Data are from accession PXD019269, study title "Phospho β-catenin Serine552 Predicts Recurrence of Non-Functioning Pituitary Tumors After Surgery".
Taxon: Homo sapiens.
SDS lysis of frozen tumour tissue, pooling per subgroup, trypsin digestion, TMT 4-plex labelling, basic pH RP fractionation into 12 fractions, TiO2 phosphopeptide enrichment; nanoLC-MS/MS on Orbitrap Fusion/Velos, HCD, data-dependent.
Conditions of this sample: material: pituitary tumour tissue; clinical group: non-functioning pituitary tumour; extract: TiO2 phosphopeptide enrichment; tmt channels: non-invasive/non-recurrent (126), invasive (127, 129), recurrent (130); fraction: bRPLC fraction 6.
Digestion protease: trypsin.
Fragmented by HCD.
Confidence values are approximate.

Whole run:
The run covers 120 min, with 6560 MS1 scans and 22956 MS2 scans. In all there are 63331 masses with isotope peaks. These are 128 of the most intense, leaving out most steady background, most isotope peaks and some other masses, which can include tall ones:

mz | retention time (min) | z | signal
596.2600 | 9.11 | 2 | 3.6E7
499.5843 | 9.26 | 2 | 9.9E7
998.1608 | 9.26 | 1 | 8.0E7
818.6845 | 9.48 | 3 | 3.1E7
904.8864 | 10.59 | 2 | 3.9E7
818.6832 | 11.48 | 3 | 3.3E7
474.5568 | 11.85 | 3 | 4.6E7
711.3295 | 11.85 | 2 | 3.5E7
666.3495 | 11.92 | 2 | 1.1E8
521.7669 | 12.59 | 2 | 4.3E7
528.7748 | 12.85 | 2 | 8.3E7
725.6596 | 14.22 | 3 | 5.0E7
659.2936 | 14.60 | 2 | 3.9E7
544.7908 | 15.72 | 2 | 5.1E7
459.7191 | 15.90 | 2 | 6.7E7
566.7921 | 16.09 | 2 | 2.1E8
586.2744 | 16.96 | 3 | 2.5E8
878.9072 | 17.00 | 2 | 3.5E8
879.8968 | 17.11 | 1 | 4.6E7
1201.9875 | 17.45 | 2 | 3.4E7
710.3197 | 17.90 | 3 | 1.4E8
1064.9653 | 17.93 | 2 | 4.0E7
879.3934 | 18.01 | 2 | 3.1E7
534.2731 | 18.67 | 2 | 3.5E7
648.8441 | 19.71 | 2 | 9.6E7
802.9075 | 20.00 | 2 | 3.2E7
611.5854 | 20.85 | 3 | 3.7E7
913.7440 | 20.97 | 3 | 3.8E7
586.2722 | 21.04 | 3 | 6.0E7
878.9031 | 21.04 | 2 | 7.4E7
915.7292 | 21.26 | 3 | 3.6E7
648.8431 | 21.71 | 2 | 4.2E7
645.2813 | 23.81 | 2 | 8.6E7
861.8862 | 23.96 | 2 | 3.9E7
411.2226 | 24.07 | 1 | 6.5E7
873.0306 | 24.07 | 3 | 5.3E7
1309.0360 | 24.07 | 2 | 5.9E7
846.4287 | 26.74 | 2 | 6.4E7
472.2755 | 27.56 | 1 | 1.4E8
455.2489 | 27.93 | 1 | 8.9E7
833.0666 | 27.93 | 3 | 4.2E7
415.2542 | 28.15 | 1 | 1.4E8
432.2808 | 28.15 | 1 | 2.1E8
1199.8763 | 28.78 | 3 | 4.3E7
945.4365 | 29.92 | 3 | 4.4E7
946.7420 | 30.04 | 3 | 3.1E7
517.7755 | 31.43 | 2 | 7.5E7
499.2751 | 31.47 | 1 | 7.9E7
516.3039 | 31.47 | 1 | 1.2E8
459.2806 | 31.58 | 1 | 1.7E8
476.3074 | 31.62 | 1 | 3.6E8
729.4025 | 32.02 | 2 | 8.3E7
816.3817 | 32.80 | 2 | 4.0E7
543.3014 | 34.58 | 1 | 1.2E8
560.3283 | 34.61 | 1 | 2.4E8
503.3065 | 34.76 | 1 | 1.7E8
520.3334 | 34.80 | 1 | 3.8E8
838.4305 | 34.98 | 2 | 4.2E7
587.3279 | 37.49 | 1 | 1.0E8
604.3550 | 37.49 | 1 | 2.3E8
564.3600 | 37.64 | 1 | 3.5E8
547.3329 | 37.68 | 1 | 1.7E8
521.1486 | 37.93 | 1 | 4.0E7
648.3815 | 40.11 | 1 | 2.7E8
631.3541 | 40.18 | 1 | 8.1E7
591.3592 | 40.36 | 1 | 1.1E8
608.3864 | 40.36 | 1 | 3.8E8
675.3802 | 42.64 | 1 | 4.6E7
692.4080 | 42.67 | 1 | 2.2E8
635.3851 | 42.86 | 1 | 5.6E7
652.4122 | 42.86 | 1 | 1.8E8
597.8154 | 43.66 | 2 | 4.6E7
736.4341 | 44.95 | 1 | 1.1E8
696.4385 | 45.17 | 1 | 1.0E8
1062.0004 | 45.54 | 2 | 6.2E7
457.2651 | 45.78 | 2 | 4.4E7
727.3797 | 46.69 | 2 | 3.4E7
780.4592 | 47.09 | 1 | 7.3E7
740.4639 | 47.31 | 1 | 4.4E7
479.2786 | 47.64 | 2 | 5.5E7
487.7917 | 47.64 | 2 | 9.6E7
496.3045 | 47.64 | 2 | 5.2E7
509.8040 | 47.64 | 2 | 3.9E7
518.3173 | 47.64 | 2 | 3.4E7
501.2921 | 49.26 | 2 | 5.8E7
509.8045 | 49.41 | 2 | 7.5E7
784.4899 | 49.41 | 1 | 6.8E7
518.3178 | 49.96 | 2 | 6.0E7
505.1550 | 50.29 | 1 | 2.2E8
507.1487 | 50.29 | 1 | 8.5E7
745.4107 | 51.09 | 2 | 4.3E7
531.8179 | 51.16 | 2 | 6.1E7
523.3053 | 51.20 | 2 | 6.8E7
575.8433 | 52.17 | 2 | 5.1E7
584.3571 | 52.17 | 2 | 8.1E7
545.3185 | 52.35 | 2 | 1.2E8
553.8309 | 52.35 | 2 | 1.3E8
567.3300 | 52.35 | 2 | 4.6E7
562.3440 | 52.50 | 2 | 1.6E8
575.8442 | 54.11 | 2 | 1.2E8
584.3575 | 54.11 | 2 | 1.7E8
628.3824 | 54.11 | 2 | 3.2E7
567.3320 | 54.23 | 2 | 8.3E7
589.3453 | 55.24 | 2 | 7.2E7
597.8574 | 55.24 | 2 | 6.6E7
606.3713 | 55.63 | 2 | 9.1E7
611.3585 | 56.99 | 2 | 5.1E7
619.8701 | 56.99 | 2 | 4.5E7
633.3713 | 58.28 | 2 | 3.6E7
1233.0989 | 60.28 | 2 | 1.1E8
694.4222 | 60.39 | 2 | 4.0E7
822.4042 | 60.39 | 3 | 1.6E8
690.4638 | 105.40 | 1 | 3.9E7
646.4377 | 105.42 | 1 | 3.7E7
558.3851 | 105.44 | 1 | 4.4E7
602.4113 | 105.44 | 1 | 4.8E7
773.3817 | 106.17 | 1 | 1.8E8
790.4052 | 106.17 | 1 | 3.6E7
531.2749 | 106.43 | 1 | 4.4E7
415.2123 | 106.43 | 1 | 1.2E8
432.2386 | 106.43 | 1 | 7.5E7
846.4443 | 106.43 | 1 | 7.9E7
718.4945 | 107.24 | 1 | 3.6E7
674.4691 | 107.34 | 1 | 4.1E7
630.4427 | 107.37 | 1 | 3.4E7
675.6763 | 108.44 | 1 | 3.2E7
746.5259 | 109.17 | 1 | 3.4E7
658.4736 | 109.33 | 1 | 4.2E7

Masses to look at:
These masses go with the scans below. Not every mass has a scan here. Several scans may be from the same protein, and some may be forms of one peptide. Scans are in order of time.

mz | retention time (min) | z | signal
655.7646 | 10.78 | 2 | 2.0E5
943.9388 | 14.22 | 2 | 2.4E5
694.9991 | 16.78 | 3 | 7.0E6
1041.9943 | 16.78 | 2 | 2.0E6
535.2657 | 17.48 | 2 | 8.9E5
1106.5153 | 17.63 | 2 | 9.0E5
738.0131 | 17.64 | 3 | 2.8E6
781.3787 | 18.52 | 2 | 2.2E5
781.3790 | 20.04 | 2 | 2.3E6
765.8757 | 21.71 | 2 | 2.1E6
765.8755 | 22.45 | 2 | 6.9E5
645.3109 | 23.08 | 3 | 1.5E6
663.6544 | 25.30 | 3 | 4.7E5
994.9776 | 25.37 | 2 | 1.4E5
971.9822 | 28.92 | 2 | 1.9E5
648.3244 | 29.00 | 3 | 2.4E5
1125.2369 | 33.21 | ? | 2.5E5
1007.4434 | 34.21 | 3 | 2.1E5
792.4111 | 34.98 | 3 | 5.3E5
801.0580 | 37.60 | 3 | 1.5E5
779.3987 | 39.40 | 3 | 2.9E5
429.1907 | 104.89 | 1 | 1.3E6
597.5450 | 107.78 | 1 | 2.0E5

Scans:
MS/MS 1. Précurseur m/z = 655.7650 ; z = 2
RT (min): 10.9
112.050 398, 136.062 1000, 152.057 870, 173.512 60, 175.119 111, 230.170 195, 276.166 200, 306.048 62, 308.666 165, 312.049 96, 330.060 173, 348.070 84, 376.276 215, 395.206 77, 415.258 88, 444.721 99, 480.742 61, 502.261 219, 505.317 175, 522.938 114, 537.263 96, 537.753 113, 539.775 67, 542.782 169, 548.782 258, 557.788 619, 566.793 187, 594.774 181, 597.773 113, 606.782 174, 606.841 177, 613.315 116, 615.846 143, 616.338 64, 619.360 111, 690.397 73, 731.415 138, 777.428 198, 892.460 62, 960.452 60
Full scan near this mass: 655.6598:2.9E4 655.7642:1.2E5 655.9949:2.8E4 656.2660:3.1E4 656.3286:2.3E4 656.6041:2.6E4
Labelled peaks:
- 175.119: y1
- 230.170: intact tag
- 276.166: y2
- 502.261: y4
- 606.782: p-H3PO4²⁺
Putative IDs:
1. (+229.16)-S(+79.97)ASSS(+79.97)PETR 0.30
2. (+229.16)-SASS(+79.97)S(+79.97)PETR 0.20
3. (+229.16)-SAS(+79.97)SS(+79.97)PETR 0.15
4. (+229.16)-S(+79.97)AS(+79.97)SSPETR 0.10
Too few site-determining ions to place the modification firmly.
Protein: Serine/arginine repetitive matrix protein 2 (SRRM2, Q9UQ35), if the peptide is right

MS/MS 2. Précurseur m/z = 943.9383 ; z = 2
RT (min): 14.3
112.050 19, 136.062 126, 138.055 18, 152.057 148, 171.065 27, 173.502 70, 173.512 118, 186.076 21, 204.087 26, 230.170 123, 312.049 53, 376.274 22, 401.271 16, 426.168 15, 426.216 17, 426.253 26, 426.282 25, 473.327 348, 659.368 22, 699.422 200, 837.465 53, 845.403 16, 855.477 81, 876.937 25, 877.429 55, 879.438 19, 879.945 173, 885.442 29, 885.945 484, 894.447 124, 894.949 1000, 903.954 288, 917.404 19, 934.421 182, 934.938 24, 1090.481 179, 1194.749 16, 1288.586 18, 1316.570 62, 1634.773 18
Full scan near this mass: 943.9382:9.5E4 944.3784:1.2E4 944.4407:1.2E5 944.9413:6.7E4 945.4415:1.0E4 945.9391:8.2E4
Labelled peaks:
- 230.170: intact tag
- 376.274: y1
- 473.327: y2
- 659.368: b4
- 699.422: y4
- 855.477: y6-H3PO4
- 894.949: p-H3PO4²⁺
- 917.404: b6-NH3
- 934.421: b6
- 934.938: p-H2O²⁺
- 1090.481: b8-H3PO4
- 1316.570: b10-H3PO4
Putative IDs:
1. (+229.16)-GRSEC(+57.02)DSS(+79.97)PEPK(+229.16) 0.80
2. (+229.16)-GRSEC(+57.02)DS(+79.97)SPEPK(+229.16) 0.10
Too few site-determining ions to place the modification firmly.
Protein: Serine/arginine repetitive matrix protein 2 (SRRM2, Q9UQ35)

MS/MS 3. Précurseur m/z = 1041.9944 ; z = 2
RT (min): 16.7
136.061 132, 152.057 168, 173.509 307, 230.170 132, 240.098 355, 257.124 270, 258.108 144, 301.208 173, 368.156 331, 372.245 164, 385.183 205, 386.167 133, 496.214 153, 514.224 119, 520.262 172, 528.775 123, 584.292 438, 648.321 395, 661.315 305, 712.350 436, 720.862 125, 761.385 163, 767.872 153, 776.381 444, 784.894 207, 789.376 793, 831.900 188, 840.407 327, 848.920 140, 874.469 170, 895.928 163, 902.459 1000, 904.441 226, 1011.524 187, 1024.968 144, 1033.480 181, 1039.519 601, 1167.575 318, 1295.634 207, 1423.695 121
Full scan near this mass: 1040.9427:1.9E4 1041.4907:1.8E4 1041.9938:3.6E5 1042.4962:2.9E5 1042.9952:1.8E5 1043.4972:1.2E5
Labelled peaks:
- 230.170: intact tag
- 257.124: internal QQ
- 258.108: y2-H2O
- 301.208: b1
- 372.245: b2
- 385.183: internal QQQ
- 386.167: y3-H2O
- 514.224: y4-H2O
- 520.262: b7²⁺
- 584.292: b8²⁺
- 648.321: b9²⁺
- 661.315: b4
- 712.350: b10²⁺
- 761.385: a5
- 767.872: b11-NH3²⁺
- 776.381: b11²⁺
- 789.376: b5
- 831.900: b12-NH3²⁺
- 840.407: b12²⁺
- 874.469: a6
- 895.928: b13-NH3²⁺
- 902.459: b6
- 904.441: b13²⁺
- 1011.524: a7
- 1033.480: p-NH3²⁺
- 1039.519: b7
- 1167.575: b8
- 1295.634: b9
- 1423.695: b10
Putative IDs:
1. (+229.16)-AAC(+57.02)EQLHQQQQQQQE 0.99
Protein: Transcriptional activator protein Pur-alpha (PURA, Q00577)

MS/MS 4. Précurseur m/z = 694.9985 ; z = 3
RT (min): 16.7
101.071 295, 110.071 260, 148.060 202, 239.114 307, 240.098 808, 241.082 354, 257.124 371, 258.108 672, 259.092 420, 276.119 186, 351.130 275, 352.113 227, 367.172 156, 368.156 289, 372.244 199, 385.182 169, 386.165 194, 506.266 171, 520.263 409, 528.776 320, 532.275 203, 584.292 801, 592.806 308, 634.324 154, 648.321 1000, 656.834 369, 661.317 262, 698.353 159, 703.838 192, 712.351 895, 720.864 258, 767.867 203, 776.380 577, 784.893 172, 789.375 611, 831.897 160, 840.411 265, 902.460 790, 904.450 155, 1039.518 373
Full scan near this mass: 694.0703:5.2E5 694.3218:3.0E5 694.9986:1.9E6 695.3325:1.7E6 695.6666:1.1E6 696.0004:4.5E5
The same neutral mass as scan 3, at another charge and at about the same time. Shared peaks include scan 3's b6, b7, b7²⁺, b8²⁺, b9²⁺, b10²⁺, b11²⁺ and b12²⁺.
Labelled peaks:
- 101.071: imm(Q)
- 110.071: imm(H)
- 148.060: y1
- 257.124: internal QQ
- 258.108: y2-H2O
- 259.092: y2-NH3
- 276.119: y2
- 372.244: b2
- 385.182: internal QQQ
- 386.165: y3-H2O
- 520.263: b7²⁺
- 532.275: b3
- 584.292: b8²⁺
- 648.321: b9²⁺
- 661.317: b4
- 703.838: b10-NH3²⁺
- 712.351: b10²⁺
- 767.867: b11-NH3²⁺
- 776.380: b11²⁺
- 789.375: b5
- 831.897: b12-NH3²⁺
- 840.411: b12²⁺
- 902.460: b6
- 1039.518: b7
Putative IDs:
1. (+229.16)-AAC(+57.02)EQLHQQQQQQQE 0.99
Protein: Transcriptional activator protein Pur-alpha (PURA, Q00577)

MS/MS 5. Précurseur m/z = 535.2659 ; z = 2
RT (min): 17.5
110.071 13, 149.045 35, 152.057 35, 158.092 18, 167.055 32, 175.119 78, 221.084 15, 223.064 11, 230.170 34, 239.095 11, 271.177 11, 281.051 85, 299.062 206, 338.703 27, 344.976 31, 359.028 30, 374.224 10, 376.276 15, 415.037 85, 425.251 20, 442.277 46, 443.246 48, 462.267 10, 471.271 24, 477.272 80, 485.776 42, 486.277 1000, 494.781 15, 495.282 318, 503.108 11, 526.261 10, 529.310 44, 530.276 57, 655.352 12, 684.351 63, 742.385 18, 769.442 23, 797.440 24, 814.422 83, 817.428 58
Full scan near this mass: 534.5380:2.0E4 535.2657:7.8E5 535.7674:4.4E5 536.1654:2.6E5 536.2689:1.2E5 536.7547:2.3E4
Labelled peaks:
- 158.092: y1-NH3
- 175.119: y1
- 230.170: intact tag
- 271.177: y2-NH3
- 374.224: b2
- 425.251: y4-NH3
- 442.277: y4
- 443.246: b3-H3PO4
- 486.277: p-H3PO4²⁺
- 526.261: p-H2O²⁺
- 529.310: y5
- 530.276: b4-H3PO4
- 655.352: y7-H3PO4
- 684.351: b6-H3PO4
- 797.440: b7-H3PO4
Putative IDs:
1. (+229.16)-SGS(+79.97)SPGLR 0.95
Protein: Serine/arginine repetitive matrix protein 2 (SRRM2, Q9UQ35)

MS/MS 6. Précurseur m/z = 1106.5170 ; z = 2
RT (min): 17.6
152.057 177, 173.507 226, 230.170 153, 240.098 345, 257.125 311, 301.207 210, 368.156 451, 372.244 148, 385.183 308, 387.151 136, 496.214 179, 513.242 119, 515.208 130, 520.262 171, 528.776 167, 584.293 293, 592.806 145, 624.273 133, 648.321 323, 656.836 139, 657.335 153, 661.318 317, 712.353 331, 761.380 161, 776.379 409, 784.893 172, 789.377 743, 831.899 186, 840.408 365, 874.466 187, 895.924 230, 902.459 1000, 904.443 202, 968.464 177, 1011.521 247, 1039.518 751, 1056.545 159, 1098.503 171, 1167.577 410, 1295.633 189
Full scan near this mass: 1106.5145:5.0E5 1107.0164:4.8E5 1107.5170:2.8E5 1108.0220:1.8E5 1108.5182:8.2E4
Compared with scan 3, this peptide measures about 129.05 Da heavier. The peaks in common include that scan's b8, b8²⁺, b9, b9²⁺, b10²⁺, b11²⁺, b12²⁺ and b13²⁺.
Labelled peaks:
- 230.170: intact tag
- 257.125: internal QQ
- 301.207: b1
- 372.244: b2
- 385.183: internal QQQ
- 387.151: y3-H2O
- 513.242: internal QQQQ
- 515.208: y4-H2O
- 584.293: b8²⁺
- 648.321: b9²⁺
- 661.318: b4
- 712.353: b10²⁺
- 761.380: a5
- 776.379: b11²⁺
- 789.377: b5
- 831.899: b12-NH3²⁺
- 840.408: b12²⁺
- 874.466: a6
- 895.924: b13-NH3²⁺
- 902.459: b6
- 904.443: b13²⁺
- 968.464: b14²⁺
- 1011.521: a7
- 1039.518: b7
- 1167.577: b8
- 1295.633: b9
Putative IDs:
1. (+229.16)-AAC(+57.02)EQLHQQQQQQQEE 0.99
Protein: Transcriptional activator protein Pur-alpha (PURA, Q00577)

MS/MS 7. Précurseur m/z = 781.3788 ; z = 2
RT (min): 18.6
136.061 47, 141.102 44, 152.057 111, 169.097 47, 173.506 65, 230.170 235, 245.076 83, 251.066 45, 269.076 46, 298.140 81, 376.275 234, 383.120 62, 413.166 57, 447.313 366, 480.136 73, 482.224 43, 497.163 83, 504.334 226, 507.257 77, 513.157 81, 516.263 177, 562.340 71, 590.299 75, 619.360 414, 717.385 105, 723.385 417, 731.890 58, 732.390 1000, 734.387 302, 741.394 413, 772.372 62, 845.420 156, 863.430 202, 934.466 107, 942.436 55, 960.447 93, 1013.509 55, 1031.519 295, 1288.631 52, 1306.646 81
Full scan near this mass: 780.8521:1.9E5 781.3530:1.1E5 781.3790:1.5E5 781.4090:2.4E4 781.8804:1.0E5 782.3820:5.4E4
Labelled peaks:
- 230.170: intact tag
- 376.275: y1
- 504.334: y2
- 590.299: b4
- 619.360: y3
- 732.390: p-H3PO4²⁺
- 772.372: p-H2O²⁺
- 845.420: b7-H3PO4
- 960.447: b8-H3PO4
Putative IDs:
1. (+229.16)-SGSES(+79.97)SVDQK(+229.16) 0.60
2. (+229.16)-SGSESS(+79.97)VDQK(+229.16) 0.30
Too few site-determining ions to place the modification firmly.
Protein: Serine/arginine repetitive matrix protein 2 (SRRM2, Q9UQ35)

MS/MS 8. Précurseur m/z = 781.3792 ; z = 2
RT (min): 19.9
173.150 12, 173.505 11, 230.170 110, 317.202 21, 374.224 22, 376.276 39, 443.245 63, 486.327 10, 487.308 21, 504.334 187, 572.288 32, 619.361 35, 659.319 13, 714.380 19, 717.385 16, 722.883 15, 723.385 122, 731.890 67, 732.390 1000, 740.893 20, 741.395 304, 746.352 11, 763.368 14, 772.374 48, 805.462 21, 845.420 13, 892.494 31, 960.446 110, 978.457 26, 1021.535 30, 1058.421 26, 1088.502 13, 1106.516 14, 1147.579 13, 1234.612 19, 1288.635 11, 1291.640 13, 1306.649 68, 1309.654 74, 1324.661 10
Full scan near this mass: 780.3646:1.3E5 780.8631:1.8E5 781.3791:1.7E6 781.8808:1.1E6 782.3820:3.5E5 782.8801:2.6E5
Labelled peaks:
- 230.170: intact tag
- 317.202: b1
- 374.224: b2
- 376.276: y1
- 443.245: b3-H3PO4
- 486.327: y2-H2O
- 487.308: y2-NH3
- 504.334: y2
- 572.288: b4-H3PO4
- 619.361: y3
- 659.319: b5-H3PO4
- 732.390: p-H3PO4²⁺
- 746.352: b6-H3PO4
- 772.374: p-H2O²⁺
- 805.462: y5
- 845.420: b7-H3PO4
- 892.494: y6
- 960.446: b8-H3PO4
- 1021.535: y7
- 1058.421: b8
- 1088.502: b9-H3PO4
- 1147.579: y9-H3PO4
Putative IDs:
1. (+229.16)-SGS(+79.97)ESSVDQK(+229.16) 0.99
Protein: Serine/arginine repetitive matrix protein 2 (SRRM2, Q9UQ35)

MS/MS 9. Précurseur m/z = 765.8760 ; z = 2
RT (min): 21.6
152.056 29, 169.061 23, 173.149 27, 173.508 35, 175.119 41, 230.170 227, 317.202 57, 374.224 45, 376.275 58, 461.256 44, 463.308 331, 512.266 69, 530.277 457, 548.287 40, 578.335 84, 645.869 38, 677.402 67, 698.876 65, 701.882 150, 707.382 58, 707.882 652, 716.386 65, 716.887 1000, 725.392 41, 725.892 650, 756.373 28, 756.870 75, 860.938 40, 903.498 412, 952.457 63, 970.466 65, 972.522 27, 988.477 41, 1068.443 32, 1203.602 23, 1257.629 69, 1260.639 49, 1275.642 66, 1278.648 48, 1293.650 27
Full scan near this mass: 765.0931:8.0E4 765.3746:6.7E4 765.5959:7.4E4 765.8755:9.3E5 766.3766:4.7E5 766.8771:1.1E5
Labelled peaks:
- 230.170: intact tag
- 317.202: b1
- 374.224: b2
- 376.275: y1
- 461.256: b3
- 463.308: y2
- 530.277: b4-H3PO4
- 578.335: y3
- 677.402: y4
- 716.887: p-H3PO4²⁺
- 756.373: b6-H3PO4
- 756.870: p-H2O²⁺
- 903.498: y6
- 970.466: b8-H3PO4
- 972.522: y7-H3PO4
- 1068.443: b8
Putative IDs:
1. (+229.16)-SGSS(+79.97)PEVDSK(+229.16) 0.99
Protein: Serine/arginine repetitive matrix protein 2 (SRRM2, Q9UQ35)

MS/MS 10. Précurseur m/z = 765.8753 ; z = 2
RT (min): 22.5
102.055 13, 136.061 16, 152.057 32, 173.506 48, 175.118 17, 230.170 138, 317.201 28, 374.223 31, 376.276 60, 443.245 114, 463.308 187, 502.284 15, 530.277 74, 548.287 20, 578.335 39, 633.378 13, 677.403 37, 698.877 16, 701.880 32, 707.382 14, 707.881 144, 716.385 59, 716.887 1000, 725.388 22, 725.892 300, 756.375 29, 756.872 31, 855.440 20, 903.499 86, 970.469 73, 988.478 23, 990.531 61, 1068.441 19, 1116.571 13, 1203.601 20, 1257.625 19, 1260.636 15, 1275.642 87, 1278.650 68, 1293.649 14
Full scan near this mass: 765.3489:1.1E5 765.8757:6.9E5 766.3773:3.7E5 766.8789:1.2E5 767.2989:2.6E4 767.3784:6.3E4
Same precursor as scan 9. A modification may sit on another residue here, which would move the fragments between the two sites. Shared peaks include scan 9's b1, b2, b8, y1, y2, y3, y4 and y6.
Labelled peaks:
- 102.055: imm(E)
- 230.170: intact tag
- 317.201: b1
- 374.223: b2
- 376.276: y1
- 443.245: b3-H3PO4
- 463.308: y2
- 530.277: b4-H3PO4
- 578.335: y3
- 677.403: y4
- 716.887: p-H3PO4²⁺
- 756.375: b6-H3PO4
- 756.872: p-H2O²⁺
- 855.440: b7-H3PO4
- 903.499: y6
- 970.469: b8-H3PO4
- 990.531: y7
- 1068.441: b8
- 1116.571: y9-H3PO4
Putative IDs:
1. (+229.16)-SGS(+79.97)SPEVDSK(+229.16) 0.95
Protein: Serine/arginine repetitive matrix protein 2 (SRRM2, Q9UQ35)

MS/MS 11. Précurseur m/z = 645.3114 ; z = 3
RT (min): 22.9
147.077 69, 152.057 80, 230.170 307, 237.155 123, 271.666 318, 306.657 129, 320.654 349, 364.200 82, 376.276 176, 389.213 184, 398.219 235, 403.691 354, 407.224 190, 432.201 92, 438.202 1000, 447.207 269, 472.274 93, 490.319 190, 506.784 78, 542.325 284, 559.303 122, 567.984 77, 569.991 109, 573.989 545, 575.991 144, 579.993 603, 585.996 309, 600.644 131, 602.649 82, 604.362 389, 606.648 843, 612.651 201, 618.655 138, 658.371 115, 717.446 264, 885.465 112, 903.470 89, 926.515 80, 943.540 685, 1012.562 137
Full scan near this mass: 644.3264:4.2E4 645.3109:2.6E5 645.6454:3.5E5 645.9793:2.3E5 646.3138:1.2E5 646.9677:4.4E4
Labelled peaks:
- 230.170: intact tag
- 237.155: b2²⁺
- 271.666: b3-H3PO4²⁺
- 320.654: b3²⁺
- 376.276: y1
- 403.691: b5-H2O²⁺
- 447.207: b6-H3PO4²⁺
- 472.274: y6²⁺
- 490.319: y2
- 506.784: y7-H3PO4²⁺
- 542.325: b3-H3PO4
- 604.362: y3
- 612.651: p-H3PO4³⁺
- 717.446: y4
- 926.515: y6-NH3
- 943.540: y6
- 1012.562: y7-H3PO4
Putative IDs:
1. (+229.16)-SRS(+79.97)PSS(+79.97)PELNNK(+229.16) 0.60
2. (+229.16)-SRS(+79.97)PS(+79.97)SPELNNK(+229.16) 0.30
3. (+229.16)-S(+79.97)RSPSS(+79.97)PELNNK(+229.16) 0.05
Too few site-determining ions to place the modification firmly.
Protein: Serine/arginine repetitive matrix protein 2 (SRRM2, Q9UQ35)

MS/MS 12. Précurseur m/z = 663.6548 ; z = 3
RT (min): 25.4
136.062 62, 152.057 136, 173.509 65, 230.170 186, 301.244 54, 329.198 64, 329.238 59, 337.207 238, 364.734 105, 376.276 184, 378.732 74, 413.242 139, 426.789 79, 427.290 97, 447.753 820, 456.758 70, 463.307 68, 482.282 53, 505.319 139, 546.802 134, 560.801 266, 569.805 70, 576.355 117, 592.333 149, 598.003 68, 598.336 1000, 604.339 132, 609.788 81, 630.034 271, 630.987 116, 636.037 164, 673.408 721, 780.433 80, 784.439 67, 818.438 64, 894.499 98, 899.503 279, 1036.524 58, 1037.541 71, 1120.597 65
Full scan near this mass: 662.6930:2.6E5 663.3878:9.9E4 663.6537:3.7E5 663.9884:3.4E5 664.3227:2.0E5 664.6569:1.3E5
Labelled peaks:
- 230.170: intact tag
- 329.198: b4²⁺
- 337.207: y4²⁺
- 376.276: y1
- 378.732: b5²⁺
- 413.242: b6-H3PO4²⁺
- 505.319: y2
- 576.355: y3
- 609.788: b9-H3PO4²⁺
- 673.408: y4
- 784.439: y5-H2O
- 899.503: y6
Putative IDs:
1. (+229.16)-RSPSVS(+79.97)S(+79.97)PEPAEK(+229.16) 0.98
Protein: Serine/arginine repetitive matrix protein 2 (SRRM2, Q9UQ35)

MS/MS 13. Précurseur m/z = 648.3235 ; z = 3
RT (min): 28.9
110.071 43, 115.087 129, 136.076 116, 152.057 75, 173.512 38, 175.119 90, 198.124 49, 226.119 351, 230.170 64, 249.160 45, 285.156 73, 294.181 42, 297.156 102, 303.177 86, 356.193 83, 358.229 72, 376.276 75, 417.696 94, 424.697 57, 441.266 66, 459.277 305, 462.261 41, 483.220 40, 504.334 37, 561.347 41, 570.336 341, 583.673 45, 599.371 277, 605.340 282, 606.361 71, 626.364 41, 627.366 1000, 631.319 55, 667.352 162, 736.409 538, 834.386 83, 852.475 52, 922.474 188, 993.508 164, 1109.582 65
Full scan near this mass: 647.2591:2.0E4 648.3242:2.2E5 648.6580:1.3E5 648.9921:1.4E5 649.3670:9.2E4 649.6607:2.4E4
Labelled peaks:
- 175.119: y1
- 198.124: internal PQ-CO
- 226.119: internal PQ
- 230.170: intact tag
- 297.156: internal APQ
- 303.177: y3
- 358.229: b2
- 417.696: y8²⁺
- 441.266: b3-H2O
- 459.277: b3
- 483.220: internal PQAGE
- 570.336: y6
- 599.371: a5
- 627.366: b5
- 736.409: y8-H3PO4
- 834.386: y8
- 852.475: b7
- 922.474: y10-H3PO4
- 993.508: y11-H3PO4
- 1109.582: b10
Putative IDs:
1. (+229.16)-GATPAPQAGEPS(+79.97)PGLGAR 0.99
Protein: Reticulon-1 (RTN1, Q16799)

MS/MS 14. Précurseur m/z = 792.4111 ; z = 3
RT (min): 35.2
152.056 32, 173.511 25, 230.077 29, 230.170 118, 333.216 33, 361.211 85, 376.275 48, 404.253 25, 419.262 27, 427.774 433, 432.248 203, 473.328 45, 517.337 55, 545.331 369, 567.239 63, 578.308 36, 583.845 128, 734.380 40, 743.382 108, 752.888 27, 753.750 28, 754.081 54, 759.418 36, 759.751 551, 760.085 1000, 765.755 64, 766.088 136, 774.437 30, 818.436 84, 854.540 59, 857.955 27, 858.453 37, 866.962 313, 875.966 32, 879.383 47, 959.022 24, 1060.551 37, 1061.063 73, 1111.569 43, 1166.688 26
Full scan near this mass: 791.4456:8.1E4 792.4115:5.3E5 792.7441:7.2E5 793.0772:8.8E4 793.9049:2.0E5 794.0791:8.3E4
Labelled peaks:
- 230.170: intact tag
- 333.216: a1
- 361.211: b1
- 376.275: y1
- 404.253: a2
- 419.262: y5-NH3²⁺
- 427.774: y5²⁺
- 432.248: b2
- 517.337: a3
- 545.331: b3
- 567.239: internal PPQED
- 583.845: y9-H3PO4²⁺
- 759.751: p-H3PO4³⁺
- 760.085: p-H3PO4³⁺ 13C
- 818.436: y13-H3PO4²⁺
- 854.540: y5
- 866.962: y14-H3PO4²⁺
- 959.022: y16-H3PO4²⁺
- 1111.569: b8
- 1166.688: y9-H3PO4
Putative IDs:
1. (+229.16)-MALPPQEDATAS(+79.97)PPRQK(+229.16) 0.75
2. (+229.16)-MALPPQEDAT(+79.97)ASPPRQK(+229.16) 0.15
Too few site-determining ions to place the modification firmly.
Protein: Serine/arginine repetitive matrix protein 2 (SRRM2, Q9UQ35)

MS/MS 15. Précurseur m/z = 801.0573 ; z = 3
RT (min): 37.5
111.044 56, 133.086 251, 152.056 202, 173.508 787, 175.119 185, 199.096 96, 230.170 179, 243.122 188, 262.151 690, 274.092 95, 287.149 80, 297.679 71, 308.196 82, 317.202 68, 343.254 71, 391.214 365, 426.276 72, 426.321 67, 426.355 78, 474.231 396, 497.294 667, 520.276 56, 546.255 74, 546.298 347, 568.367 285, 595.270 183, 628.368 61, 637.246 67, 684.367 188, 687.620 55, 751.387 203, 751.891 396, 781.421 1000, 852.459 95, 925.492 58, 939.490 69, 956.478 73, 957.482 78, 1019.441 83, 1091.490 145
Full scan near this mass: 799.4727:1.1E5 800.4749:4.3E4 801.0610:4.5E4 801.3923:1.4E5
Labelled peaks:
- 175.119: y1
- 230.170: intact tag
- 262.151: y2
- 308.196: internal PPI
- 317.202: b1
- 391.214: y7²⁺
- 474.231: y4
- 497.294: b3-H3PO4
- 520.276: internal PPIPD
- 595.270: b3
- 684.367: y6
- 781.421: y7
- 852.459: y8
- 939.490: y9
- 1091.490: b9
Putative IDs:
1. (+229.16)-SPT(+79.97)PPSSAGLGSNSAPPIPDSR 0.85
2. (+229.16)-S(+79.97)PTPPSSAGLGSNSAPPIPDSR 0.05
Too few site-determining ions to place the modification firmly.
Protein: Calcium homeostasis endoplasmic reticulum protein (CHERP, Q8IWX8)

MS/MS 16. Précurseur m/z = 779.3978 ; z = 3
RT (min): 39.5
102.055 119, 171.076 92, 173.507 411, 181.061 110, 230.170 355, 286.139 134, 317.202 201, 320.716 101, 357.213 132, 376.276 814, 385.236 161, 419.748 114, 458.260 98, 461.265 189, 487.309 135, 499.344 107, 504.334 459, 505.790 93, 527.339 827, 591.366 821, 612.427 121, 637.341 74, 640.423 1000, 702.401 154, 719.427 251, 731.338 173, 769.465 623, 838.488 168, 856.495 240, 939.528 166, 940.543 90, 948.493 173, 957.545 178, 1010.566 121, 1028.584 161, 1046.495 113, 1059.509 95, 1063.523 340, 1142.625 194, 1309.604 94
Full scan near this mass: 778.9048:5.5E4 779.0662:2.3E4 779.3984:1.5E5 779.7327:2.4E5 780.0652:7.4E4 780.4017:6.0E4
Labelled peaks:
- 102.055: imm(E)
- 230.170: intact tag
- 317.202: b1
- 376.276: y1
- 487.309: y2-NH3
- 499.344: a3
- 504.334: y2
- 527.339: b3
- 591.366: y3
- 612.427: a4
- 640.423: b4
- 702.401: y4-NH3
- 719.427: y4
- 769.465: b5
- 838.488: b6-H2O
- 856.495: b6
- 939.528: b7-H2O
- 948.493: y6
- 957.545: b7
- 1010.566: b8-H2O
- 1028.584: b8
- 1046.495: y7-NH3
- 1063.523: y7
- 1142.625: b9
Putative IDs:
1. (+229.16)-SPLIESTANMDNN(+0.98)QSQK(+229.16) 0.75
2. (+229.16)-SPLIESTANMDN(+0.98)NQSQK(+229.16) 0.20
Too few site-determining ions to place the modification firmly.
Protein: Protein phosphatase 1 regulatory subunit 12A (PPP1R12A, O14974)

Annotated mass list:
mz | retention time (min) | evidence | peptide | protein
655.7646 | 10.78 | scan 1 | (+229.16)-S(+79.97)ASSS(+79.97)PETR (only a guess) | SRRM2, if the peptide is right
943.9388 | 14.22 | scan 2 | (+229.16)-GRSEC(+57.02)DSS(+79.97)PEPK(+229.16) (site uncertain) | SRRM2
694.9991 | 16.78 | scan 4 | (+229.16)-AAC(+57.02)EQLHQQQQQQQE | PURA
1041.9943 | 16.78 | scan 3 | (+229.16)-AAC(+57.02)EQLHQQQQQQQE | PURA
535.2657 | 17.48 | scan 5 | (+229.16)-SGS(+79.97)SPGLR | SRRM2
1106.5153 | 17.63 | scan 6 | (+229.16)-AAC(+57.02)EQLHQQQQQQQEE | PURA
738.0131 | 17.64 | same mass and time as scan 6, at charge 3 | (+229.16)-AAC(+57.02)EQLHQQQQQQQEE | PURA
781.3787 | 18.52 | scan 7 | (+229.16)-SGSES(+79.97)SVDQK(+229.16) (site uncertain) | SRRM2
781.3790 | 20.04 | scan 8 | (+229.16)-SGS(+79.97)ESSVDQK(+229.16) | SRRM2
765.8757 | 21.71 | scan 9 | (+229.16)-SGSS(+79.97)PEVDSK(+229.16) | SRRM2
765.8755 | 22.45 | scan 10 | (+229.16)-SGS(+79.97)SPEVDSK(+229.16) | SRRM2
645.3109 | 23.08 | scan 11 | (+229.16)-SRS(+79.97)PSS(+79.97)PELNNK(+229.16) (site uncertain) | SRRM2
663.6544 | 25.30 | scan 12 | (+229.16)-RSPSVS(+79.97)S(+79.97)PEPAEK(+229.16) | SRRM2
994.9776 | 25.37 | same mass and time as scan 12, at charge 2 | (+229.16)-RSPSVS(+79.97)S(+79.97)PEPAEK(+229.16) | SRRM2
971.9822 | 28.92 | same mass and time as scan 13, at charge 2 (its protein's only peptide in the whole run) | (+229.16)-GATPAPQAGEPS(+79.97)PGLGAR | RTN1 (rests on one peptide)
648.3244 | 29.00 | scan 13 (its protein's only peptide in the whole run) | (+229.16)-GATPAPQAGEPS(+79.97)PGLGAR | RTN1 (rests on one peptide)
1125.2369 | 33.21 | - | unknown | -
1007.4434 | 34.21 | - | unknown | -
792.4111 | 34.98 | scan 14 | (+229.16)-MALPPQEDATAS(+79.97)PPRQK(+229.16) (site uncertain) | SRRM2
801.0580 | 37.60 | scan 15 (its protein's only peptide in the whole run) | (+229.16)-SPT(+79.97)PPSSAGLGSNSAPPIPDSR (site uncertain) | CHERP (rests on one peptide)
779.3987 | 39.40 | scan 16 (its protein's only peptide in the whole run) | (+229.16)-SPLIESTANMDNN(+0.98)QSQK(+229.16) (site uncertain) | PPP1R12A (rests on one peptide)
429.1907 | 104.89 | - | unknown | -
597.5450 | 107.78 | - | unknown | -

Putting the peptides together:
- Scans 2, 5, 7, 8, 9, 10, 11, 12 and 14: 7 peptides of Serine/arginine repetitive matrix protein 2 (SRRM2, Q9UQ35). These scans cover residues 1168-1184, 1441-1448, 1476-1487, 1497-1508, 1517-1526, 1579-1588 and 1726-1738 of its 2752 residues. Scan 1 may belong here too.
- Scans 3, 4 and 6: 2 peptides of Transcriptional activator protein Pur-alpha (PURA, Q00577). These scans cover residues 290-305 of its 322 residues.